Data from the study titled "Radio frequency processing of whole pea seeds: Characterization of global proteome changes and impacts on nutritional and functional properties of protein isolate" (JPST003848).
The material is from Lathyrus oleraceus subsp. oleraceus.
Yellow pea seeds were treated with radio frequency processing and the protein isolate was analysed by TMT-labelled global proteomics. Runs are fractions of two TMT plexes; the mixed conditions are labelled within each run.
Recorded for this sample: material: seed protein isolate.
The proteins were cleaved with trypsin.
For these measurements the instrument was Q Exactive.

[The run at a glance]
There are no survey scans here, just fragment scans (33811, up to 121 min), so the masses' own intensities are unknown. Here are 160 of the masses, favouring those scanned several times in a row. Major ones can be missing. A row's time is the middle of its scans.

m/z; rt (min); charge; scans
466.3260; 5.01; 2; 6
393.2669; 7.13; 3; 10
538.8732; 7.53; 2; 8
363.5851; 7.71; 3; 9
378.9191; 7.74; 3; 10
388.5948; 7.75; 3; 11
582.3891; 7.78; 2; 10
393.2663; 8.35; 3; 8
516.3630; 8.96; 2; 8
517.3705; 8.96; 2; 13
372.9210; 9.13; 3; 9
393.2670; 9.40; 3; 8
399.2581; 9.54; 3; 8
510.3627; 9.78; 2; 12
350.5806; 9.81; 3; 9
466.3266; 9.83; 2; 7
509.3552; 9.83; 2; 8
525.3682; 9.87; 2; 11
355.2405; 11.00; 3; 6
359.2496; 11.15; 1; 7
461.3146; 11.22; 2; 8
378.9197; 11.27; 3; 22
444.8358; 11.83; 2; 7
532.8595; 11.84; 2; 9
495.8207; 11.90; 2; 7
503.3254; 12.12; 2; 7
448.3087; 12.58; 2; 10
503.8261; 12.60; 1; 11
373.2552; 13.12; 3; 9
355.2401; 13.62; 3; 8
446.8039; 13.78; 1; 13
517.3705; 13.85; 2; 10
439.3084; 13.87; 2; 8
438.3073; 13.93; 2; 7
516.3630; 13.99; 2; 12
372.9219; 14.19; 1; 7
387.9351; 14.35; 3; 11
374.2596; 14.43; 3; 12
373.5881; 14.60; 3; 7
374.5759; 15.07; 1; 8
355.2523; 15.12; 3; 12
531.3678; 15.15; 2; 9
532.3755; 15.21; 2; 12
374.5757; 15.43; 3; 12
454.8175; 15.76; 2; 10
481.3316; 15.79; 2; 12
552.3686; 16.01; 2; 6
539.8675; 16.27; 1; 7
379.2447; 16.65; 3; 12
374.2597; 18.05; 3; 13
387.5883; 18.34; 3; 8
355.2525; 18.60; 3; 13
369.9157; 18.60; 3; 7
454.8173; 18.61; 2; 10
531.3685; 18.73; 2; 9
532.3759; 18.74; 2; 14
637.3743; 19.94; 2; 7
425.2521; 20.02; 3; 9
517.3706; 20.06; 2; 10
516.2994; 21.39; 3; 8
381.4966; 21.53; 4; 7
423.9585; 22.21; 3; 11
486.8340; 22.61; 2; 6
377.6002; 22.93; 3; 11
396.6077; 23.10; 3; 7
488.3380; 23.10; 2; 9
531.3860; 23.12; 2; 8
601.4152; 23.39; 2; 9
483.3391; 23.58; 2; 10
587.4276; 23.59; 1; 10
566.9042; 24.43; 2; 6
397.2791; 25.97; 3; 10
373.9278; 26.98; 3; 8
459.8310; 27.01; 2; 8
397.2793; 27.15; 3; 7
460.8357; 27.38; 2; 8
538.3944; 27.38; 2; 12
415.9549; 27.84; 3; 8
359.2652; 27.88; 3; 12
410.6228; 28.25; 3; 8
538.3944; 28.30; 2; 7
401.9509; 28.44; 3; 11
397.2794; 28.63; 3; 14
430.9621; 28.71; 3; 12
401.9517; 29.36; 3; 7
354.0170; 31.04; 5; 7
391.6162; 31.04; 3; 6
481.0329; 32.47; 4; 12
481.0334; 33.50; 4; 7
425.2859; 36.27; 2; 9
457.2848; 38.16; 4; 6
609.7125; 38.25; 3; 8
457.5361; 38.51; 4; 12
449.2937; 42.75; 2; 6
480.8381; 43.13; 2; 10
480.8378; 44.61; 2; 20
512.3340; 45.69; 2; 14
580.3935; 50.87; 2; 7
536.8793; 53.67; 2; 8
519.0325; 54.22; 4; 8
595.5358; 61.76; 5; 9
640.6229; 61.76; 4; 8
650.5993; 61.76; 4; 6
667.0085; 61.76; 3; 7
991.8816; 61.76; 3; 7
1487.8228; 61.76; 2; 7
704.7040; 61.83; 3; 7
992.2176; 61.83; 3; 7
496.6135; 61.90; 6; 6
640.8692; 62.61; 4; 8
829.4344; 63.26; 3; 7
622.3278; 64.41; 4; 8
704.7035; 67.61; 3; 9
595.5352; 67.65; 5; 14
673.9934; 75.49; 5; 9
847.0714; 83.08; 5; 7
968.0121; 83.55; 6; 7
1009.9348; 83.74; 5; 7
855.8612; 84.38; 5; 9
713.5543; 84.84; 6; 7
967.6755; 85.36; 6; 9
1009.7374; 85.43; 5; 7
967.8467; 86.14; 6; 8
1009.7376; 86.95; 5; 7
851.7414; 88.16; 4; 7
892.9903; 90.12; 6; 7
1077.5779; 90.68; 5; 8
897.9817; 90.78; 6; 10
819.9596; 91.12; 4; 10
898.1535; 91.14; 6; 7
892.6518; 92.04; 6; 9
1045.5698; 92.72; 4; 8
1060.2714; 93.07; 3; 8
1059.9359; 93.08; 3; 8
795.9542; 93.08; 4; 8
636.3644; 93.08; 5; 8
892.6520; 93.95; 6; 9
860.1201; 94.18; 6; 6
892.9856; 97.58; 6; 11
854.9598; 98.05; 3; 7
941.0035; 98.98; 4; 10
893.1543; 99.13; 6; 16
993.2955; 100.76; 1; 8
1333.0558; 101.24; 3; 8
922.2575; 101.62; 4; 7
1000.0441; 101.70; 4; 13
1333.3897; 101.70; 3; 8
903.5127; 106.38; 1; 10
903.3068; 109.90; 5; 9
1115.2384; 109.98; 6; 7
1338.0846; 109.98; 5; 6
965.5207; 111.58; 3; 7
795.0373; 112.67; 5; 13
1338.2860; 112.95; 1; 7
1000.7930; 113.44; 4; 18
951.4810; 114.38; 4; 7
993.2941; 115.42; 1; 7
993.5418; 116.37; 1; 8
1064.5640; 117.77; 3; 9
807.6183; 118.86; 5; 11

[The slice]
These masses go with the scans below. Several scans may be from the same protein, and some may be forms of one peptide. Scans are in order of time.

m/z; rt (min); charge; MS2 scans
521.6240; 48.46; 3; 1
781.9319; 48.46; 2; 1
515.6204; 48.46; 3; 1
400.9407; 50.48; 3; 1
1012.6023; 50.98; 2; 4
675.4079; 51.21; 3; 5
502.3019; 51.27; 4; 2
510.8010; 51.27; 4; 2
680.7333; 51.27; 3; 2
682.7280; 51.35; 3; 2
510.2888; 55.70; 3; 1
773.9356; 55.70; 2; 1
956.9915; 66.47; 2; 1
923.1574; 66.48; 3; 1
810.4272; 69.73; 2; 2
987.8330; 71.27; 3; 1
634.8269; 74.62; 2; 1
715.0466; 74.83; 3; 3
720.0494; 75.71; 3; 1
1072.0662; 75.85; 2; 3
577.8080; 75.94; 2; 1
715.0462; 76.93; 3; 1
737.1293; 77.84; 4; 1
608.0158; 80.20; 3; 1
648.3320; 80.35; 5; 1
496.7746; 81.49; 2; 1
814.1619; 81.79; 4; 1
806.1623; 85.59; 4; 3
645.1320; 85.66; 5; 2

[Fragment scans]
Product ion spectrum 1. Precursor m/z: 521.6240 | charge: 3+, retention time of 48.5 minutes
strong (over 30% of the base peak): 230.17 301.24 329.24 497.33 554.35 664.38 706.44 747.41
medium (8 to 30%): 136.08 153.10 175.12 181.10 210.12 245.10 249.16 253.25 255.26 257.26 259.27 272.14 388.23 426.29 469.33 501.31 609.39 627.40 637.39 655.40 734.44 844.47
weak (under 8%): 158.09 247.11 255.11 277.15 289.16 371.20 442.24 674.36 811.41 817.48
Shortlist:
1. [TMT6plex]-VPAGTPM[Oxidation]YLVNR (prob. 0.99)
Source protein: p54 protein (p54, O49927)
Peak annotations: b(1) at 329.24 | y(5) at 664.38 | tag ion at 230.17 | y(6)-CH4SO at 747.41 | a(1) at 301.24 | b(3) at 497.33 | b(4) at 554.35 | y(4) at 501.31 | y(3) at 388.23 | y(1) at 175.12 | y(7)-CH4SO at 844.47 | y(2)-NH3 at 272.14 | b(6)-H2O at 734.44 | immonium Y at 136.08 | b(2) at 426.29 | b(5)-H2O at 637.39 | a(3) at 469.33 | int. PM[Oxidation] at 245.10 | b(5) at 655.40 | a(5) at 627.40 | int. YL-CO at 249.16 | y(2) at 289.16 | int. YL at 277.15 | y(3)-NH3 at 371.20 | y(6) at 811.41 | y(1)-NH3 at 158.09

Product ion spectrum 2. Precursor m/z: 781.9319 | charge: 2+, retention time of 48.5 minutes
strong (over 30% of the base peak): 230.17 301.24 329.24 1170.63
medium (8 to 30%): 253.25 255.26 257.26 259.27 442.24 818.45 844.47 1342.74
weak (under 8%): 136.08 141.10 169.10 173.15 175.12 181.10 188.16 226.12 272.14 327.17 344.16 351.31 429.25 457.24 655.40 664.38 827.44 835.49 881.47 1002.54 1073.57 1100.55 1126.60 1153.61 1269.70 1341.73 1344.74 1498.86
The same neutral mass as scan 1, at another charge and at about the same time. Recurring here: scan 1's b(1), b(5), y(1) and y(5).
Shortlist:
1. [TMT6plex]-VPAGTPM[Oxidation]YLVNR (prob. 0.90)
Source protein: p54 protein (p54, O49927)
Peak annotations: tag ion at 230.17 | y(11)-CH4SO at 1170.63 | a(1) at 301.24 | b(1) at 329.24 | y(7)-CH4SO at 844.47 | y(1) at 175.12 | b(5) at 655.40 | y(10)-CH4SO at 1073.57 | immonium Y at 136.08 | y(5) at 664.38 | b(7)-CH4SO at 835.49 | int. PAGT at 327.17 | y(2)-NH3 at 272.14 | y(9)-CH4SO at 1002.54 | b(7)-H2O at 881.47 | int. PAG at 226.12

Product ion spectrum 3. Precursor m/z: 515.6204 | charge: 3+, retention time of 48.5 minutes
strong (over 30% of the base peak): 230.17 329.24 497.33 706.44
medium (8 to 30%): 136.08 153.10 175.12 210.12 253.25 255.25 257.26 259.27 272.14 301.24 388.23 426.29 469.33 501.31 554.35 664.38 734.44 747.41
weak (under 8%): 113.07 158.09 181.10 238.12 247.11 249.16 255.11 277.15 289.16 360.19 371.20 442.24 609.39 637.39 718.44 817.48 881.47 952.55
Relative to scan 2, this peptide measures about 18.01 Da lighter. Shared peaks include scan 2's b(1), y(1) and y(5). Shifted by that mass: that scan's b(5) to 637.39.
Shortlist:
1. [TMT6plex]-VPAGT[Dehydrated]PM[Oxidation]YLVNR (prob. 0.85)
2. [TMT6plex]-VPAGT[Dehydrated]P[Oxidation]MYLVNR (prob. 0.05)
Source protein: p54 protein (p54, O49927)
Peak annotations (best match): a(6) at 706.44 | b(1) at 329.24 | b(3) at 497.33 | tag ion at 230.17 | y(6)-CH4SO at 747.41 | y(5) at 664.38 | a(1) at 301.24 | b(4) at 554.35 | b(6) at 734.44 | y(4) at 501.31 | y(1) at 175.12 | b(2) at 426.29 | y(3) at 388.23 | y(2)-NH3 at 272.14 | immonium Y at 136.08 | int. T[Dehydrated]P-CO at 153.10 | a(3) at 469.33 | b(5) at 637.39 | a(5) at 609.39 | int. T[Dehydrated]P at 181.10 | b(7)-CH4SO at 817.48 | int. YL-CO at 249.16 | y(2) at 289.16 | int. YL at 277.15 | int. GT[Dehydrated]P at 238.12 | y(3)-NH3 at 371.20 | y(1)-NH3 at 158.09 | b(7) at 881.47

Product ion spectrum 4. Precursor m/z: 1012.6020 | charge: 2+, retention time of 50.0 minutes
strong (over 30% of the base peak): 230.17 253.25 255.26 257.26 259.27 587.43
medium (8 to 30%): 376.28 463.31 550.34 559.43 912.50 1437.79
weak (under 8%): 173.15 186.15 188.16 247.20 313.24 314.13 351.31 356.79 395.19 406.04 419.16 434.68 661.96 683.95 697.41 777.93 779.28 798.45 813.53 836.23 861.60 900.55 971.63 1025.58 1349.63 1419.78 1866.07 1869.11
Shortlist:
1. [TMT6plex]-K[TMT6plex]PESVLNTFSSK[TMT6plex] (prob. 0.99)
Source protein: p54 protein (p54, O49927)
Peak annotations: tag ion at 230.17 | b(1) at 587.43 | a(1) at 559.43 | y(11) at 1437.79 | y(2) at 463.31 | y(3) at 550.34 | y(1) at 376.28 | y(6) at 912.50 | y(7) at 1025.58 | b(4) at 900.55 | y(11)-H2O at 1419.78 | int. PES at 314.13 | b(3) at 813.53 | y(5) at 798.45 | y(4) at 697.41

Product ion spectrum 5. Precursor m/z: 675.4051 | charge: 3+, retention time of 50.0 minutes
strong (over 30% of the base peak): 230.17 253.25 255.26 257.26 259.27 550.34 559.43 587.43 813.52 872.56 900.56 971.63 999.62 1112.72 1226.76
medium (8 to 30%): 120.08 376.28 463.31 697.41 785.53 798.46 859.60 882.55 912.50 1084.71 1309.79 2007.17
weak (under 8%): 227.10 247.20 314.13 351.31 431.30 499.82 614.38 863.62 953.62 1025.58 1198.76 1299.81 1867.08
Same neutral mass as scan 4, at another charge and at about the same time. The peaks in common include scan 4's b(4), y(1), y(2), y(3), y(4), y(5), y(6) and y(7).
Shortlist:
1. [TMT6plex]-K[TMT6plex]PESVLNTFSSK[TMT6plex] (prob. 0.99)
Source protein: p54 protein (p54, O49927)
Peak annotations: a(5) at 971.63 | b(4) at 900.56 | tag ion at 230.17 | b(5) at 999.62 | y(3) at 550.34 | b(7) at 1226.76 | b(3) at 813.52 | b(1) at 587.43 | a(4) at 872.56 | a(1) at 559.43 | b(6) at 1112.72 | y(2) at 463.31 | y(4) at 697.41 | y(1) at 376.28 | y(6) at 912.50 | b(8)-H2O at 1309.79 | y(5) at 798.46 | a(3) at 785.53 | a(6) at 1084.71 | b(4)-H2O at 882.55 | immonium F at 120.08 | a(7) at 1198.76 | y(7) at 1025.58 | int. PES at 314.13 | int. PE at 227.10

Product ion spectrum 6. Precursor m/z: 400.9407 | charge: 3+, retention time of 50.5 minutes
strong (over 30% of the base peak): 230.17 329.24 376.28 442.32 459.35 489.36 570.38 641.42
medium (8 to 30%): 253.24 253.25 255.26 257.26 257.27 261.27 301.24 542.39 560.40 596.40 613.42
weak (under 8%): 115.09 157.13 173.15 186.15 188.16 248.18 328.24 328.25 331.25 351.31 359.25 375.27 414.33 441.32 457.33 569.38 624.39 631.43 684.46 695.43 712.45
Shortlist:
1. [TMT6plex]-VLQAALK[TMT6plex] (prob. 0.99)
Source protein: p54 protein (p54, O49927)
Peak annotations: b(3) at 570.38 | y(1) at 376.28 | b(2) at 442.32 | b(1) at 329.24 | y(2) at 489.36 | tag ion at 230.17 | b(4) at 641.42 | a(1) at 301.24 | y(3) at 560.40 | a(3) at 542.39 | y(4)-H2O at 613.42 | a(2) at 414.33 | y(4) at 631.43 | b(4)-NH3 at 624.39 | b(5) at 712.45 | y(1)-NH3 at 359.25 | b(5)-NH3 at 695.43 | a(5) at 684.46

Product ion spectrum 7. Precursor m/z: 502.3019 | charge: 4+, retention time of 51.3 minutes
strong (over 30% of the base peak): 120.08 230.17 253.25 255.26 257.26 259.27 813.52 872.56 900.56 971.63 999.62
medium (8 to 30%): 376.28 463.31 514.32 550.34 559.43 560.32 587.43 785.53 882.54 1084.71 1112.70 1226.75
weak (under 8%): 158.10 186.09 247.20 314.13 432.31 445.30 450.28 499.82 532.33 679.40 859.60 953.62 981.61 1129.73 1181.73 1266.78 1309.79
Compared with scan 4, this peptide measures about 18.01 Da lighter. Recurring here: scan 4's b(1), b(3), b(4), y(1) and y(2). Moved by the same mass: that scan's y(3) to 532.33, y(4) to 679.40.
Shortlist:
1. [TMT6plex]-K[TMT6plex]PESVLNTFS[Dehydrated]SK[TMT6plex] (prob. 0.50)
2. [TMT6plex]-K[TMT6plex]PESVLNT[Dehydrated]FSSK[TMT6plex] (prob. 0.35)
3. something else (prob. 0.15)
Source protein: p54 protein (p54, O49927)
Peak annotations (best match): b(4) at 900.56 | a(5) at 971.63 | b(5) at 999.62 | b(3) at 813.52 | a(4) at 872.56 | tag ion at 230.17 | immonium F at 120.08 | b(6) at 1112.70 | b(7) at 1226.75 | b(1) at 587.43 | y(3)-H2O at 514.32 | y(1) at 376.28 | b(4)-H2O at 882.54 | y(2) at 463.31 | a(1) at 559.43 | a(6) at 1084.71 | a(3) at 785.53 | y(4) at 679.40 | b(5)-H2O at 981.61 | y(3) at 532.33 | int. PES at 314.13 | b(8)-H2O at 1309.79 | y(2)-H2O at 445.30

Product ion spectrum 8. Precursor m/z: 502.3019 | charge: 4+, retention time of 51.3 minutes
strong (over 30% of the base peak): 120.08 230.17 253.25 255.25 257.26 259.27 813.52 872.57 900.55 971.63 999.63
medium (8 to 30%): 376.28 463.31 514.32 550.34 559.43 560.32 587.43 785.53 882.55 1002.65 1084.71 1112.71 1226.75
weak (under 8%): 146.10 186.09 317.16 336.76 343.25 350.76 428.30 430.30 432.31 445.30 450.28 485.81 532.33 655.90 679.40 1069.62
Against scan 4, this peptide measures about 18.01 Da lighter. Shared peaks include scan 4's b(1), b(3), b(4), y(1) and y(2). Shifted by that mass: scan 4's y(3) to 532.33, y(4) to 679.40.
Shortlist:
1. [TMT6plex]-K[TMT6plex]PESVLNTFS[Dehydrated]SK[TMT6plex] (prob. 0.55)
2. [TMT6plex]-K[TMT6plex]PESVLNT[Dehydrated]FSSK[TMT6plex] (prob. 0.25)
3. something else (prob. 0.20)
Source protein: p54 protein (p54, O49927), if the peptide is right
Peak annotations (best match): a(5) at 971.63 | b(4) at 900.55 | b(5) at 999.63 | tag ion at 230.17 | b(3) at 813.52 | immonium F at 120.08 | a(4) at 872.57 | b(1) at 587.43 | b(6) at 1112.71 | y(3)-H2O at 514.32 | b(7) at 1226.75 | y(1) at 376.28 | y(2) at 463.31 | a(1) at 559.43 | b(4)-H2O at 882.55 | a(6) at 1084.71 | a(3) at 785.53 | y(4) at 679.40 | y(3) at 532.33 | y(2)-H2O at 445.30

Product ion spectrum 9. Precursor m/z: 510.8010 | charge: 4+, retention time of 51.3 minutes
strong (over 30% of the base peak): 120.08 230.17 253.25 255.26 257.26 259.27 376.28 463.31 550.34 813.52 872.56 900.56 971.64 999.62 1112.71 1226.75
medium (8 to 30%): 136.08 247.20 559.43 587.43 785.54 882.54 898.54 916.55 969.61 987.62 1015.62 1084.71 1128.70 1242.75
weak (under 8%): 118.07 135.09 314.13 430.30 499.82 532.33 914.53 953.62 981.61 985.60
Shortlist: no peptide assigned

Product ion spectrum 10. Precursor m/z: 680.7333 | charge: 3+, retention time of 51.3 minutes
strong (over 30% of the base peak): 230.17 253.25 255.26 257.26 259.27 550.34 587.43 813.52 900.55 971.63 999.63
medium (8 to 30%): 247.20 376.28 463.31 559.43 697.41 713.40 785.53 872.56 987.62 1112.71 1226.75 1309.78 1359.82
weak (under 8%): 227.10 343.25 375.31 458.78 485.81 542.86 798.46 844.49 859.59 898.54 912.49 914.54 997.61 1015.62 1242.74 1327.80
Shortlist:
1. [TMT6plex]-K[TMT6plex]P[Oxidation]ESVLNTFSSK[TMT6plex] (prob. 0.45)
2. something else (prob. 0.55)
Source protein: p54 protein (p54, O49927), if the peptide is right
Peak annotations: tag ion at 230.17 | b(1) at 587.43 | y(3) at 550.34 | y(2) at 463.31 | a(1) at 559.43 | y(1) at 376.28 | a(5) at 987.62 | y(4) at 697.41 | b(7) at 1242.74 | y(6) at 912.49 | b(5) at 1015.62 | b(4)++ at 458.78 | y(5) at 798.46 | b(5)-H2O at 997.61 | b(4)-H2O at 898.54

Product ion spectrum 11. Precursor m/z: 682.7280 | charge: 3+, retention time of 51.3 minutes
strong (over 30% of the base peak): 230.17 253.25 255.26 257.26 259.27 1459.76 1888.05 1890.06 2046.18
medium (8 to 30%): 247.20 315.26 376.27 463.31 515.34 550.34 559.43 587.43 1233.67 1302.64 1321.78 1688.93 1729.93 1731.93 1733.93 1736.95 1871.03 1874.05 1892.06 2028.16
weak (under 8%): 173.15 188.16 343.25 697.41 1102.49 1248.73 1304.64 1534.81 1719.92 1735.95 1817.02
Shortlist:
1. [TMT6plex]-K[TMT6plex]PESVLNTFSSK[TMT6plex] with a sodium ion in place of a proton (+21.982 Da) (unlocalised) (prob. 0.40)
2. something else (prob. 0.60)
Source protein: p54 protein (p54, O49927), if the peptide is right
Peak annotations: precursor at 2046.18 | tag ion at 230.17 | y(11) at 1459.76 | b(1) at 587.43 | a(1) at 559.43 | y(3) at 550.34 | y(2) at 463.31 | y(1) at 376.27 | y(4) at 697.41 | b(7) at 1248.73

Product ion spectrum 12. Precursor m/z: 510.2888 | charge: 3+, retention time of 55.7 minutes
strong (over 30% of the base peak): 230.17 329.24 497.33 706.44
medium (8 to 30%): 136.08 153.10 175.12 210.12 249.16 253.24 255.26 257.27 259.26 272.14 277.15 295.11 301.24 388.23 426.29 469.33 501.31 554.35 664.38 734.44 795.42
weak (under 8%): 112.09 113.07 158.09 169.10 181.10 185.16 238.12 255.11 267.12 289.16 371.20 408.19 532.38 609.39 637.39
Against scan 3, this peptide measures about 15.99 Da lighter. The peaks in common include scan 3's b(4), b(5), b(6), y(1), y(2), y(3), y(4) and y(5).
Shortlist:
1. [TMT6plex]-VPAGT[Dehydrated]PMYLVNR (prob. 0.90)
Source protein: p54 protein (p54, O49927)
Peak annotations: a(6) at 706.44 | b(1) at 329.24 | b(3) at 497.33 | tag ion at 230.17 | a(1) at 301.24 | y(5) at 664.38 | immonium Y at 136.08 | b(4) at 554.35 | y(4) at 501.31 | b(2) at 426.29 | b(6) at 734.44 | y(1) at 175.12 | y(2)-NH3 at 272.14 | y(6) at 795.42 | int. T[Dehydrated]P-CO at 153.10 | y(3) at 388.23 | a(3) at 469.33 | int. MY at 295.11 | int. YL at 277.15 | int. YL-CO at 249.16 | a(5) at 609.39 | b(5) at 637.39 | int. MY-CO at 267.12 | int. GT[Dehydrated]P at 238.12 | int. T[Dehydrated]P at 181.10 | y(3)-NH3 at 371.20 | y(2) at 289.16 | y(1)-NH3 at 158.09 | int. MYL at 408.19 | int. PA at 169.10 | immonium R-NH3 at 112.09

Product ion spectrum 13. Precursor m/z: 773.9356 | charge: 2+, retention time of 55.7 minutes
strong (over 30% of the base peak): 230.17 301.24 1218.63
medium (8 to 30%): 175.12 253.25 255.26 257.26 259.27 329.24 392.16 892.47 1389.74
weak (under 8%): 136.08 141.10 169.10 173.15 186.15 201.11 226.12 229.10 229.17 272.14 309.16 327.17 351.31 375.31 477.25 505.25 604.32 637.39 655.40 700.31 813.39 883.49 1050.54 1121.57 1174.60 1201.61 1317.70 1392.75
Compared with scan 2, the neutral mass is about 15.99 Da lighter. Shared peaks include scan 2's b(1), b(5) and y(1).
Shortlist:
1. [TMT6plex]-VPAGTPMYLVNR (prob. 0.99)
Source protein: p54 protein (p54, O49927)
Peak annotations: tag ion at 230.17 | y(11) at 1218.63 | a(1) at 301.24 | b(1) at 329.24 | int. PMY at 392.16 | y(7) at 892.47 | y(1) at 175.12 | b(5) at 655.40 | int. PMYL at 505.25 | b(7) at 883.49 | immonium Y at 136.08 | int. PAGT at 327.17 | y(2)-NH3 at 272.14 | y(9) at 1050.54 | y(11)-NH3 at 1201.61 | y(10) at 1121.57 | int. PAG at 226.12 | int. PMYLV at 604.32 | b(5)-H2O at 637.39

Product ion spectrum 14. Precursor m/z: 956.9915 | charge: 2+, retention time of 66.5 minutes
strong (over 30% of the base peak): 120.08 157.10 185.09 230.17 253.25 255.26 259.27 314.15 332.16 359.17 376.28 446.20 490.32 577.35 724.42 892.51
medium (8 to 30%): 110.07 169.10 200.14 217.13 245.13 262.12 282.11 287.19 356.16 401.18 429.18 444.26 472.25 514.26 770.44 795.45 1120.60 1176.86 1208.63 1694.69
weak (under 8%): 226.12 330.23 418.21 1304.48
Shortlist:
1. SPFNIFSNNPAFSNK[TMT6plex] (prob. 0.99)
Source protein: p54 protein (p54, O49927)
Peak annotations: tag ion at 230.17 | y(6) at 892.51 | y(3) at 577.35 | immonium F at 120.08 | b(4) at 446.20 | int. PFN at 359.17 | y(4) at 724.42 | b(3)-H2O at 314.15 | y(1) at 376.28 | y(2) at 490.32 | b(3) at 332.16 | a(2) at 157.10 | b(2) at 185.09 | y(5) at 795.45 | int. FN at 262.12 | int. PF-CO at 217.13 | int. PF at 245.13 | b(4)-NH3 at 429.18 | int. PA at 169.10 | int. PFNI at 472.25 | y(8) at 1120.60 | a(4) at 418.21

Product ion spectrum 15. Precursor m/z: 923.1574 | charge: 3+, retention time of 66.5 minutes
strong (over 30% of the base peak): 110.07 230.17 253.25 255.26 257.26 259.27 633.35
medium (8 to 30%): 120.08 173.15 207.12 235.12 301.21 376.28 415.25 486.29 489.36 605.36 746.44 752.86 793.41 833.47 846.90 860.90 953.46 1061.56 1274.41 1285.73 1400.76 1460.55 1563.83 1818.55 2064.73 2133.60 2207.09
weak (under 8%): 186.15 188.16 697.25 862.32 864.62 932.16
Shortlist:
1. [TMT6plex]-ANAFLSPHHYDSEAILFNIK[TMT6plex] with a sodium ion in place of a proton (+21.982 Da); the site is not settled (prob. 0.90)
Source protein: p54 protein (p54, O49927)
Peak annotations: tag ion at 230.17 | b(4) at 633.35 | immonium H at 110.07 | y(1) at 376.28 | b(1) at 301.21 | b(6) at 833.47 | b(2) at 415.25 | b(3) at 486.29 | b(13)++ at 860.90 | y(10) at 1400.76 | b(5) at 746.44 | b(11)++ at 752.86 | y(11) at 1563.83 | a(4) at 605.36 | immonium F at 120.08 | y(2) at 489.36

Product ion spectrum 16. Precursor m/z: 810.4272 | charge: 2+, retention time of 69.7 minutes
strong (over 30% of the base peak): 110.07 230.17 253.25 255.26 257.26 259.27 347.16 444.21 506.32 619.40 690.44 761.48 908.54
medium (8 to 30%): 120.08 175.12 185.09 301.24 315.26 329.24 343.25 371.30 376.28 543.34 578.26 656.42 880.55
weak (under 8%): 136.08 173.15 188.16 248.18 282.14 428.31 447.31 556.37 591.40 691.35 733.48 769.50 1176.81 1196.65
Shortlist:
1. [TMT6plex]-LYIAAFHMPPSSG (prob. 0.99)
Source protein: p54 protein (p54, O49927)
Peak annotations: b(5) at 761.48 | tag ion at 230.17 | y(5) at 444.21 | b(4) at 690.44 | immonium H at 110.07 | b(6) at 908.54 | b(3) at 619.40 | y(4) at 347.16 | b(2) at 506.32 | immonium F at 120.08 | b(1) at 343.25 | int. PS at 185.09 | a(6) at 880.55 | a(1) at 315.26 | immonium Y at 136.08 | a(3) at 591.40 | a(5) at 733.48 | int. PPS at 282.14

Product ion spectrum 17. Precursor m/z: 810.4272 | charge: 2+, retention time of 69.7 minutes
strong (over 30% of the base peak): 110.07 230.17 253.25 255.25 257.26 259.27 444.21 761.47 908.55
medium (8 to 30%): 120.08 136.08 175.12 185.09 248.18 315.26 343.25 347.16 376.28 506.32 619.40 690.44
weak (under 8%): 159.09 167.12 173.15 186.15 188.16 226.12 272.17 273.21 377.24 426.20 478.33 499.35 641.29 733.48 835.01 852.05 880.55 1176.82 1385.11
Same precursor as scan 16 and at about the same time. The peaks in common include that scan's b(1), b(2), b(3), b(4), b(5), b(6), y(4) and y(5).
Shortlist:
1. [TMT6plex]-LYIAAFHMPPSSG (prob. 0.99)
Source protein: p54 protein (p54, O49927)
Peak annotations: tag ion at 230.17 | b(5) at 761.47 | immonium H at 110.07 | y(5) at 444.21 | b(6) at 908.55 | b(4) at 690.44 | b(2) at 506.32 | b(1) at 343.25 | y(4) at 347.16 | b(3) at 619.40 | immonium F at 120.08 | immonium Y at 136.08 | a(1) at 315.26 | a(2) at 478.33 | a(6) at 880.55 | a(5) at 733.48 | y(5)-H2O at 426.20

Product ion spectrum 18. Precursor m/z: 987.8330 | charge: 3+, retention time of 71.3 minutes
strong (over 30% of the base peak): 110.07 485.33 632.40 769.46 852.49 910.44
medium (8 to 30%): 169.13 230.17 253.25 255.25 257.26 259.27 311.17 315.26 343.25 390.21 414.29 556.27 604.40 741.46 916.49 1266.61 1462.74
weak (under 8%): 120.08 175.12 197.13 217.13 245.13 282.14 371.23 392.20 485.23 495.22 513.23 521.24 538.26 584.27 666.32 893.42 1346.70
Shortlist:
1. [TMT6plex]-IAAFHM[Oxidation]PPSSGSAPVNLEPFFESAGR (prob. 0.90)
Source protein: p54 protein (p54, O49927)
Peak annotations: b(4) at 632.40 | b(5) at 769.46 | y(8) at 910.44 | b(3) at 485.33 | immonium H at 110.07 | b(6)-CH4SO at 852.49 | a(5) at 741.46 | b(2) at 414.29 | y(13) at 1462.74 | a(4) at 604.40 | tag ion at 230.17 | b(6) at 916.49 | b(1) at 343.25 | int. PVN at 311.17 | y(4) at 390.21 | a(1) at 315.26 | int. PV-CO at 169.13 | y(11) at 1266.61 | immonium F at 120.08 | int. PPS at 282.14 | int. PF at 245.13 | y(6) at 666.32 | int. PV at 197.13 | y(1) at 175.12 | int. PPSSGS at 513.23 | int. PFF at 392.20 | int. PF-CO at 217.13 | int. EPFF at 521.24 | y(8)-NH3 at 893.42

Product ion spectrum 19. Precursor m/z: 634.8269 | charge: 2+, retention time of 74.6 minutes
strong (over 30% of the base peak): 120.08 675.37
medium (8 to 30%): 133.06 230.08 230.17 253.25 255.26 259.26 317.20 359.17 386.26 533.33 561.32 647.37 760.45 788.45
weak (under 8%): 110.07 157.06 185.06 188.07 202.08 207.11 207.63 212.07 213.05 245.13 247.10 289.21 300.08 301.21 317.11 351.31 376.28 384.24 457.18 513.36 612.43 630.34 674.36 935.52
Shortlist:
1. [TMT6plex]-SPFNIFSNN (prob. 0.99)
Source protein: p54 protein (p54, O49927)
Peak annotations: b(4) at 675.37 | immonium F at 120.08 | b(1) at 317.20 | b(3) at 561.32 | a(4) at 647.37 | tag ion at 230.17 | b(5) at 788.45 | a(5) at 760.45 | a(3) at 533.33 | y(2)-NH3 at 230.08 | a(2) at 386.26 | y(1) at 133.06 | int. PFN at 359.17 | int. SN at 202.08 | a(1) at 289.21 | y(2) at 247.10 | y(3)-NH3 at 317.11 | b(6) at 935.52 | int. PF at 245.13

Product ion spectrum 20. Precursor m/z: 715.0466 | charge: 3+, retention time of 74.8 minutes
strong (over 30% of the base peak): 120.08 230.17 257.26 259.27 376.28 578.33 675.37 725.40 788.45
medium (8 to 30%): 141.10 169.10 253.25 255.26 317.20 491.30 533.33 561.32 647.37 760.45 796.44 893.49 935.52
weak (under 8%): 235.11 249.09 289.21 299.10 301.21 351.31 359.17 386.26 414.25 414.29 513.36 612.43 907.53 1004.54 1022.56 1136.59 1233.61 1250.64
Compared with scan 19, this peptide measures about 874.48 Da heavier. Recurring here: that scan's b(1), b(3), b(4), b(5) and b(6).
Shortlist:
1. [TMT6plex]-SPFNIFSNNPAFSN[Deamidated]K[TMT6plex] (prob. 0.99)
Source protein: p54 protein (p54, O49927)
Peak annotations: b(4) at 675.37 | b(5) at 788.45 | y(1) at 376.28 | tag ion at 230.17 | immonium F at 120.08 | y(4) at 725.40 | y(3) at 578.33 | b(1) at 317.20 | y(6) at 893.49 | b(3) at 561.32 | a(5) at 760.45 | y(5) at 796.44 | y(2) at 491.30 | a(4) at 647.37 | b(6) at 935.52 | int. PA at 169.10 | int. PA-CO at 141.10 | a(3) at 533.33 | a(2) at 386.26 | int. PFN at 359.17 | b(8) at 1136.59 | a(1) at 289.21 | b(7) at 1022.56 | int. FS at 235.11 | b(2) at 414.25 | b(9) at 1250.64 | b(9)-NH3 at 1233.61 | b(7)-H2O at 1004.54 | a(6) at 907.53

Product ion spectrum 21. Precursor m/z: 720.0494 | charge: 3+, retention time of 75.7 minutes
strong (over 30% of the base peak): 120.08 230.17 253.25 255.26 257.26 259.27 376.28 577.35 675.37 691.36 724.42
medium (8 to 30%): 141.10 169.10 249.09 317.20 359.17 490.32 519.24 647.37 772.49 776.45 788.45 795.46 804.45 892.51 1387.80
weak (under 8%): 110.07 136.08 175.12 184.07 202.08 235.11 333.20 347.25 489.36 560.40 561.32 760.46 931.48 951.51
Against scan 14, this peptide measures about 245.16 Da heavier. Shared peaks include scan 14's y(1), y(2), y(3), y(4), y(5) and y(6). Moved by the same mass: scan 14's b(4) to 691.36.
Shortlist:
1. [TMT6plex]-SP[Oxidation]FNIFSNNPAFSNK[TMT6plex] (prob. 0.50)
2. something else (prob. 0.50)
Source protein: p54 protein (p54, O49927), if the peptide is right
Peak annotations: tag ion at 230.17 | y(4) at 724.42 | immonium F at 120.08 | y(3) at 577.35 | y(1) at 376.28 | b(4) at 691.36 | b(5) at 804.45 | y(6) at 892.51 | y(2) at 490.32 | y(5) at 795.46 | b(1) at 317.20 | a(5) at 776.45 | b(6) at 951.51

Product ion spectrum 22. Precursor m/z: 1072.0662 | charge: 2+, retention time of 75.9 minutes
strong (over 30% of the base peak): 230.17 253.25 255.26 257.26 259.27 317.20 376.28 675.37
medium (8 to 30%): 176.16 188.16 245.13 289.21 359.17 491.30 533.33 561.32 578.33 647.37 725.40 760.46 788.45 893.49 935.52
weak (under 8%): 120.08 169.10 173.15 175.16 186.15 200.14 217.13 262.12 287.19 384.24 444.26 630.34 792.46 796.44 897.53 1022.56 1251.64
Same neutral mass as scan 20, at another charge. Recurring here: scan 20's b(6), b(7), y(1), y(2), y(3), y(4), y(5) and y(6).
Shortlist:
1. [TMT6plex]-SPFNIFSNNPAFSN[Deamidated]K[TMT6plex] (prob. 0.99)
Source protein: p54 protein (p54, O49927)
Peak annotations: tag ion at 230.17 | y(1) at 376.28 | b(4) at 675.37 | b(1) at 317.20 | y(6) at 893.49 | int. PFN at 359.17 | b(5) at 788.45 | a(1) at 289.21 | y(3) at 578.33 | a(5) at 760.46 | y(4) at 725.40 | a(4) at 647.37 | b(3) at 561.32 | a(3) at 533.33 | y(2) at 491.30 | b(6) at 935.52 | immonium F at 120.08 | y(5) at 796.44 | b(7) at 1022.56

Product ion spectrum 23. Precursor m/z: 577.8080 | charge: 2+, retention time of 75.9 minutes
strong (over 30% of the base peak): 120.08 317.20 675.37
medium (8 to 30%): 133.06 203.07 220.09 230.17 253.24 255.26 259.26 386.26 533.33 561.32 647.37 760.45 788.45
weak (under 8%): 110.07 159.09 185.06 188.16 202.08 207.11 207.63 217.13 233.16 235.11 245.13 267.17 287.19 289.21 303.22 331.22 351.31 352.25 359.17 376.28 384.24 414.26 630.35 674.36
Compared with scan 19, the neutral mass is about 114.04 Da lighter. Shared peaks include scan 19's b(1), b(3), b(4), b(5) and y(1).
Shortlist:
1. [TMT6plex]-SPFNIFSN (prob. 0.99)
Source protein: p54 protein (p54, O49927)
Peak annotations: b(4) at 675.37 | immonium F at 120.08 | b(1) at 317.20 | b(3) at 561.32 | a(4) at 647.37 | tag ion at 230.17 | y(1) at 133.06 | a(5) at 760.45 | y(2) at 220.09 | y(2)-NH3 at 203.07 | a(2) at 386.26 | b(5) at 788.45 | a(3) at 533.33 | int. PFN at 359.17 | a(1) at 289.21 | int. FS-CO at 207.11 | int. FS at 235.11 | b(2) at 414.26 | int. PF at 245.13 | y(2)-H2O at 202.08 | int. PF-CO at 217.13

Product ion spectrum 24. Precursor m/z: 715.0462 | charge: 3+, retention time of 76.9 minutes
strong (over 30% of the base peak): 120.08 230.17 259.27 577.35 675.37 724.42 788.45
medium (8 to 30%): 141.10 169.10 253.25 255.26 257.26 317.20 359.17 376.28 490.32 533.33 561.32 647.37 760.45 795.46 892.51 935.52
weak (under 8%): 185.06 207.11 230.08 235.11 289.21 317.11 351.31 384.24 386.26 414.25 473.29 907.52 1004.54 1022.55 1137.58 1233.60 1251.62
Same neutral mass as scan 22, at another charge. A modification may sit on another residue here, which would move the fragments between the two sites. Recurring here: scan 22's b(1), b(3), b(4), b(5), b(6), b(7) and y(1).
Shortlist:
1. [TMT6plex]-SPFNIFSN[Deamidated]NPAFSNK[TMT6plex] (prob. 0.85)
2. [TMT6plex]-SPFNIFSNN[Deamidated]PAFSNK[TMT6plex] (prob. 0.10)
Source protein: p54 protein (p54, O49927)
Peak annotations (best match): b(4) at 675.37 | b(5) at 788.45 | y(3) at 577.35 | y(4) at 724.42 | immonium F at 120.08 | tag ion at 230.17 | y(6) at 892.51 | b(1) at 317.20 | a(5) at 760.45 | y(2) at 490.32 | b(3) at 561.32 | y(1) at 376.28 | int. PA at 169.10 | y(5) at 795.46 | int. PA-CO at 141.10 | a(4) at 647.37 | b(6) at 935.52 | int. PFN at 359.17 | a(3) at 533.33 | int. N[Deamidated]N at 230.08 | a(2) at 386.26 | int. SN[Deamidated]N at 317.11 | a(1) at 289.21 | b(9) at 1251.62 | b(7) at 1022.55 | a(6) at 907.52 | int. FS at 235.11 | b(8) at 1137.58 | b(9)-H2O at 1233.60 | b(2) at 414.25 | y(2)-NH3 at 473.29 | int. FS-CO at 207.11 | b(7)-H2O at 1004.54

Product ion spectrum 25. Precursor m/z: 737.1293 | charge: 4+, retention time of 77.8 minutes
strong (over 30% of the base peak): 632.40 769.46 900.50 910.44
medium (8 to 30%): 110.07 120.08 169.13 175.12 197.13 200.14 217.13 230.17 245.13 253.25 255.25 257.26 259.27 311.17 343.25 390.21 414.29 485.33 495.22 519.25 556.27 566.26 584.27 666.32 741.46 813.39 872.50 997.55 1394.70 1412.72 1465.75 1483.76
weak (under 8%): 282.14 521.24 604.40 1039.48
Compared with scan 18, this peptide measures about 15.99 Da lighter. The peaks in common include scan 18's b(2), b(3), b(4), b(5), y(1), y(4), y(6) and y(8). Shifted by that mass: that scan's b(6) to 900.50.
Shortlist:
1. [TMT6plex]-IAAFHMPPSSGSAPVNLEPFFESAGR (prob. 0.99)
Source protein: p54 protein (p54, O49927)
Peak annotations: b(5) at 769.46 | y(8) at 910.44 | b(6) at 900.50 | b(4) at 632.40 | b(3) at 485.33 | tag ion at 230.17 | int. PVN at 311.17 | b(12)-H2O at 1394.70 | b(13)-H2O at 1465.75 | b(13) at 1483.76 | y(6) at 666.32 | int. PF-CO at 217.13 | immonium H at 110.07 | y(4) at 390.21 | immonium F at 120.08 | int. PV-CO at 169.13 | a(5) at 741.46 | int. PF at 245.13 | y(7) at 813.39 | b(12) at 1412.72 | y(1) at 175.12 | int. PV at 197.13 | b(2) at 414.29 | a(6) at 872.50 | b(1) at 343.25 | y(5) at 519.25 | b(7) at 997.55 | y(9) at 1039.48 | int. PPS at 282.14 | int. EPFF at 521.24 | a(4) at 604.40

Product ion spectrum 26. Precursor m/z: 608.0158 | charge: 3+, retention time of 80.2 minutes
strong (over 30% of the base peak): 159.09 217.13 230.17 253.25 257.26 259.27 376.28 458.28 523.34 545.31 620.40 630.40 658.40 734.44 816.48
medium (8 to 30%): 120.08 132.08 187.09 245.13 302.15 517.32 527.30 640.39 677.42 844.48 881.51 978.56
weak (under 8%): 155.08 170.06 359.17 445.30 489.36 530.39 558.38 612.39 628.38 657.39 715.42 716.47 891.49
Shortlist:
1. [TMT6plex]-K[Succinyl]SLWPFGGPFK[TMT6plex] (prob. 0.90)
Source protein: p54 protein (p54, O49927)
Peak annotations: b(2) at 545.31 | immonium W at 159.09 | b(3) at 658.40 | a(3) at 630.40 | y(5) at 734.44 | int. PF-CO at 217.13 | y(1) at 376.28 | y(3) at 620.40 | tag ion at 230.17 | b(1) at 458.28 | y(2) at 523.34 | a(4) at 816.48 | b(4) at 844.48 | y(4) at 677.42 | a(2) at 517.32 | y(6) at 881.51 | b(2)-H2O at 527.30 | y(7) at 978.56 | immonium F at 120.08 | int. PF at 245.13 | int. PFG at 302.15 | b(3)-H2O at 640.39 | int. GP at 155.08 | int. PFGG at 359.17

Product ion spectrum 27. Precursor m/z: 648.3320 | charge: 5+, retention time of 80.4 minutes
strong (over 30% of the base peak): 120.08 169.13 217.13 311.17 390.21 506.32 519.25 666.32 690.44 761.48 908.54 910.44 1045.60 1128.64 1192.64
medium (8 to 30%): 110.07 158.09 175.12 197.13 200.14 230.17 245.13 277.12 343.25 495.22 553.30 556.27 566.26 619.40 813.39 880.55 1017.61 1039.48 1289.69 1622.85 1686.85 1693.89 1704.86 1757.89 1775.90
Compared with scan 18, the neutral mass is about 276.15 Da heavier. The peaks in common include that scan's b(1), y(1), y(4), y(6) and y(8). Moved by the same mass: that scan's b(2) to 690.44 (b(4) here), b(3) to 761.48 (b(5) here), b(4) to 908.54 (b(6) here), b(5) to 1045.60 (b(7) here), b(6) to 1192.64 (b(8) here).
Shortlist:
1. [TMT6plex]-LYIAAFHM[Oxidation]PPSSGSAPVNLEPFFESAGR (prob. 0.99)
Source protein: p54 protein (p54, O49927)
Peak annotations: y(8) at 910.44 | b(8) at 1192.64 | b(7) at 1045.60 | b(6) at 908.54 | b(5) at 761.48 | y(6) at 666.32 | immonium F at 120.08 | int. PVN at 311.17 | y(4) at 390.21 | b(8)-CH4SO at 1128.64 | b(4) at 690.44 | b(2) at 506.32 | int. PV-CO at 169.13 | int. PF-CO at 217.13 | y(5) at 519.25 | b(3) at 619.40 | immonium H at 110.07 | y(7) at 813.39 | b(14)-H2O at 1686.85 | b(15)-H2O at 1757.89 | int. PV at 197.13 | a(7) at 1017.61 | int. PF at 245.13 | b(1) at 343.25 | b(9) at 1289.69 | b(15) at 1775.90 | a(6) at 880.55 | y(1) at 175.12 | b(14) at 1704.86 | y(9) at 1039.48 | tag ion at 230.17 | int. PVNLE at 553.30 | int. FE at 277.12 | y(1)-NH3 at 158.09

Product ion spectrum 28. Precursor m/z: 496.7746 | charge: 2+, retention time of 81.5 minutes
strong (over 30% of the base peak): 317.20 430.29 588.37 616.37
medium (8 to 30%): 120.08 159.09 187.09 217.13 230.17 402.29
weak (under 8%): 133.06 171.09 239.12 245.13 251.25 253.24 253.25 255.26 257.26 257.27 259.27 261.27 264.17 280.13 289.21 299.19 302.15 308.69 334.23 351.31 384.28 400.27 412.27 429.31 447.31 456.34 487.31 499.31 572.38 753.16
Shortlist:
1. [TMT6plex]-SLWPFGG (prob. 0.90)
Source protein: p54 protein (p54, O49927)
Peak annotations: b(2) at 430.29 | b(3) at 616.37 | a(3) at 588.37 | b(1) at 317.20 | a(2) at 402.29 | immonium W at 159.09 | int. PF-CO at 217.13 | tag ion at 230.17 | immonium F at 120.08 | a(1) at 289.21 | y(2) at 133.06 | b(2)-H2O at 412.27 | int. PF at 245.13 | y(3) at 280.13 | int. PFG at 302.15

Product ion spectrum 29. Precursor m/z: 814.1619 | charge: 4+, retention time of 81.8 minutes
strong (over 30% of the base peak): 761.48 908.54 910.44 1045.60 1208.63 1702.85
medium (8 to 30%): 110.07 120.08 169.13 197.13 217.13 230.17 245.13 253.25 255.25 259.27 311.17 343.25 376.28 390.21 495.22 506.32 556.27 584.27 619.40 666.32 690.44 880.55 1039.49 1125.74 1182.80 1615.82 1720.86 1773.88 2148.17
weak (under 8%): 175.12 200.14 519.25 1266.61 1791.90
Against scan 27, the neutral mass is about 15.99 Da heavier. Shared peaks include scan 27's b(6), b(7), y(1), y(4), y(5), y(6), y(8) and y(9). Shifted by that mass: scan 27's b(8) to 1208.63, b(14) to 1720.86, b(15) to 1791.90.
Shortlist:
1. [TMT6plex]-LYIAAFHM[Dioxidation]PPSSGSAPVNLEPFFESAGR (prob. 0.90)
Source protein: p54 protein (p54, O49927)
Peak annotations: y(8) at 910.44 | b(8) at 1208.63 | b(6) at 908.54 | b(5) at 761.48 | b(14)-H2O at 1702.85 | b(7) at 1045.60 | b(4) at 690.44 | immonium H at 110.07 | immonium F at 120.08 | tag ion at 230.17 | b(3) at 619.40 | int. PVN at 311.17 | int. PF-CO at 217.13 | int. PV-CO at 169.13 | y(6) at 666.32 | y(4) at 390.21 | int. PF at 245.13 | b(2) at 506.32 | b(14) at 1720.86 | b(15)-H2O at 1773.88 | y(9) at 1039.49 | b(1) at 343.25 | int. PV at 197.13 | b(13)-H2O at 1615.82 | a(6) at 880.55 | y(1) at 175.12 | b(15) at 1791.90 | y(11) at 1266.61 | y(5) at 519.25

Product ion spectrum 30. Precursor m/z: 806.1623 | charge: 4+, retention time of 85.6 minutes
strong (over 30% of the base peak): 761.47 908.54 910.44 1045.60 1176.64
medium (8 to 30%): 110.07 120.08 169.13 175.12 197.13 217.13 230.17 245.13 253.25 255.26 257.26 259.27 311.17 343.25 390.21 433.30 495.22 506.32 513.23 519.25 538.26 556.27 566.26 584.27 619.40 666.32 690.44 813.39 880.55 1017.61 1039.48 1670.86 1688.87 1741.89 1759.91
Against scan 27, the neutral mass is about 16.00 Da lighter. Shared peaks include that scan's b(7), y(1), y(4), y(5), y(6), y(7), y(8) and y(9). Shifted by that mass: scan 27's b(8) to 1176.64, b(14) to 1688.87, b(15) to 1759.91.
Shortlist:
1. [TMT6plex]-LYIAAFHMPPSSGSAPVNLEPFFESAGR (prob. 0.99)
Source protein: p54 protein (p54, O49927)
Peak annotations: y(8) at 910.44 | b(7) at 1045.60 | b(6) at 908.54 | b(5) at 761.47 | b(8) at 1176.64 | b(4) at 690.44 | immonium H at 110.07 | immonium F at 120.08 | int. PVN at 311.17 | y(6) at 666.32 | b(14)-H2O at 1670.86 | int. PF-CO at 217.13 | int. PV-CO at 169.13 | y(4) at 390.21 | a(7) at 1017.61 | b(2) at 506.32 | tag ion at 230.17 | b(3) at 619.40 | int. PF at 245.13 | y(7) at 813.39 | b(15)-H2O at 1741.89 | int. PV at 197.13 | a(6) at 880.55 | b(1) at 343.25 | y(9) at 1039.48 | b(14) at 1688.87 | b(15) at 1759.91 | int. FHMP at 513.23 | y(5) at 519.25 | y(1) at 175.12

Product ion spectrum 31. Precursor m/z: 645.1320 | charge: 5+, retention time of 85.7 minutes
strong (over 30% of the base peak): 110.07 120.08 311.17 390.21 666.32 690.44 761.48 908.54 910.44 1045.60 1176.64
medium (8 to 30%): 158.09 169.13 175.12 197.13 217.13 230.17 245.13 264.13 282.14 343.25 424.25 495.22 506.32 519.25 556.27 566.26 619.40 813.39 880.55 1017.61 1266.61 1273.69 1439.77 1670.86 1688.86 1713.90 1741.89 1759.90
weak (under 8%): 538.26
The same neutral mass as scan 30, in a different charge state and at about the same time. Recurring here: scan 30's b(14), b(15), y(1), y(4), y(5), y(6), y(7) and y(8).
Shortlist:
1. [TMT6plex]-LYIAAFHMPPSSGSAPVNLEPFFESAGR (prob. 0.99)
Source protein: p54 protein (p54, O49927)
Peak annotations: b(7) at 1045.60 | y(8) at 910.44 | b(8) at 1176.64 | b(6) at 908.54 | b(5) at 761.48 | immonium F at 120.08 | y(6) at 666.32 | int. PVN at 311.17 | y(4) at 390.21 | immonium H at 110.07 | b(4) at 690.44 | y(5) at 519.25 | int. PF-CO at 217.13 | int. PV-CO at 169.13 | b(2) at 506.32 | b(3) at 619.40 | a(7) at 1017.61 | b(14)-H2O at 1670.86 | y(7) at 813.39 | b(15)-H2O at 1741.89 | int. PV at 197.13 | int. PF at 245.13 | b(9) at 1273.69 | b(1) at 343.25 | a(6) at 880.55 | b(15) at 1759.90 | tag ion at 230.17 | int. PPS at 282.14 | y(1)-NH3 at 158.09 | b(14) at 1688.86 | y(1) at 175.12 | int. PVNL at 424.25 | b(11)-H2O at 1439.77 | y(11) at 1266.61 | int. PPS-H2O at 264.13

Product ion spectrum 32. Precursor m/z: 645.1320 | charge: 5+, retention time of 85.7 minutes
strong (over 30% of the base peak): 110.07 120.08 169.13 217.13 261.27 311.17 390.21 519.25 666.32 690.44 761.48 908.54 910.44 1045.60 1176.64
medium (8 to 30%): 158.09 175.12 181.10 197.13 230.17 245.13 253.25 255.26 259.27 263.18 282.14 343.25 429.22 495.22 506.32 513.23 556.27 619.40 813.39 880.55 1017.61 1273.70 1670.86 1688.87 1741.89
Same precursor as scan 31 and at about the same time. Shared peaks include that scan's b(9), b(14), y(1), y(4), y(5), y(6), y(7) and y(8).
Shortlist:
1. [TMT6plex]-LYIAAFHMPPSSGSAPVNLEPFFESAGR (prob. 0.99)
Source protein: p54 protein (p54, O49927)
Peak annotations: b(7) at 1045.60 | y(8) at 910.44 | b(8) at 1176.64 | b(6) at 908.54 | b(5) at 761.48 | immonium F at 120.08 | y(6) at 666.32 | int. PVN at 311.17 | y(4) at 390.21 | immonium H at 110.07 | b(4) at 690.44 | int. PF-CO at 217.13 | int. PV-CO at 169.13 | y(5) at 519.25 | b(2) at 506.32 | b(3) at 619.40 | y(7) at 813.39 | a(7) at 1017.61 | int. PV at 197.13 | int. PF at 245.13 | b(14)-H2O at 1670.86 | b(1) at 343.25 | y(1) at 175.12 | b(9) at 1273.70 | int. PPS at 282.14 | tag ion at 230.17 | b(15)-H2O at 1741.89 | a(6) at 880.55 | b(14) at 1688.87 | y(1)-NH3 at 158.09 | int. FHMP at 513.23

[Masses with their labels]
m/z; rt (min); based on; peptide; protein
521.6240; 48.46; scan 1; [TMT6plex]-VPAGTPM[Oxidation]YLVNR; p54
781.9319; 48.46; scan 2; [TMT6plex]-VPAGTPM[Oxidation]YLVNR; p54
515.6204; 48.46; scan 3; [TMT6plex]-VPAGT[Dehydrated]PM[Oxidation]YLVNR (site uncertain); p54
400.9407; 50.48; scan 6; [TMT6plex]-VLQAALK[TMT6plex]; p54
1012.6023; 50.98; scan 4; [TMT6plex]-K[TMT6plex]PESVLNTFSSK[TMT6plex]; p54
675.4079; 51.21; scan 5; [TMT6plex]-K[TMT6plex]PESVLNTFSSK[TMT6plex]; p54
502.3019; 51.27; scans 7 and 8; [TMT6plex]-K[TMT6plex]PESVLNTFS[Dehydrated]SK[TMT6plex] (uncertain); p54, if the peptide is right
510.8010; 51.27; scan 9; unlabelled; -
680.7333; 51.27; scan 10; [TMT6plex]-K[TMT6plex]P[Oxidation]ESVLNTFSSK[TMT6plex] (only a guess); p54, if the peptide is right
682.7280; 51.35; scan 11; [TMT6plex]-K[TMT6plex]PESVLNTFSSK[TMT6plex] with a sodium ion in place of a proton (+21.982 Da); the site is not settled (only a guess); p54, if the peptide is right
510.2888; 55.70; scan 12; [TMT6plex]-VPAGT[Dehydrated]PMYLVNR; p54
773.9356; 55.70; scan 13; [TMT6plex]-VPAGTPMYLVNR; p54
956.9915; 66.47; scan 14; SPFNIFSNNPAFSNK[TMT6plex]; p54
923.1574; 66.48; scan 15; [TMT6plex]-ANAFLSPHHYDSEAILFNIK[TMT6plex] and a sodium ion in place of a proton (+21.982 Da), position not fixed by the fragments; p54
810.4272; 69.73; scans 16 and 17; [TMT6plex]-LYIAAFHMPPSSG; p54
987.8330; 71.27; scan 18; [TMT6plex]-IAAFHM[Oxidation]PPSSGSAPVNLEPFFESAGR; p54
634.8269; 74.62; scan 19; [TMT6plex]-SPFNIFSNN; p54
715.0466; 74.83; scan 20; [TMT6plex]-SPFNIFSNNPAFSN[Deamidated]K[TMT6plex]; p54
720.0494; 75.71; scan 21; [TMT6plex]-SP[Oxidation]FNIFSNNPAFSNK[TMT6plex] (uncertain); p54, if the peptide is right
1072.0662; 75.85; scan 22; [TMT6plex]-SPFNIFSNNPAFSN[Deamidated]K[TMT6plex]; p54
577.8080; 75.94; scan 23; [TMT6plex]-SPFNIFSN; p54
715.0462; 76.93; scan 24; [TMT6plex]-SPFNIFSN[Deamidated]NPAFSNK[TMT6plex] (site uncertain); p54
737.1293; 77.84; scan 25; [TMT6plex]-IAAFHMPPSSGSAPVNLEPFFESAGR; p54
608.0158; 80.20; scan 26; [TMT6plex]-K[Succinyl]SLWPFGGPFK[TMT6plex]; p54
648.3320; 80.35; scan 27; [TMT6plex]-LYIAAFHM[Oxidation]PPSSGSAPVNLEPFFESAGR; p54
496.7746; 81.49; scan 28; [TMT6plex]-SLWPFGG; p54
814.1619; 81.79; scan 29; [TMT6plex]-LYIAAFHM[Dioxidation]PPSSGSAPVNLEPFFESAGR; p54
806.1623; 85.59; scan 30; [TMT6plex]-LYIAAFHMPPSSGSAPVNLEPFFESAGR; p54
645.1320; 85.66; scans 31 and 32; [TMT6plex]-LYIAAFHMPPSSGSAPVNLEPFFESAGR; p54

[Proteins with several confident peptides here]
- Scans 1, 2, 3, 4, 5, 6, 7, 12, 13, 14, 15, 16, 17, 18, 19, 20, 22, 23, 24, 25, 26, 27, 28, 29, 30, 31 and 32: 12 peptides of p54 protein (p54, O49927). These scans cover residues 137-156, 182-193, 199-245 and 278-303 of its 483 residues. Scans 8, 10, 11 and 21 may belong here too.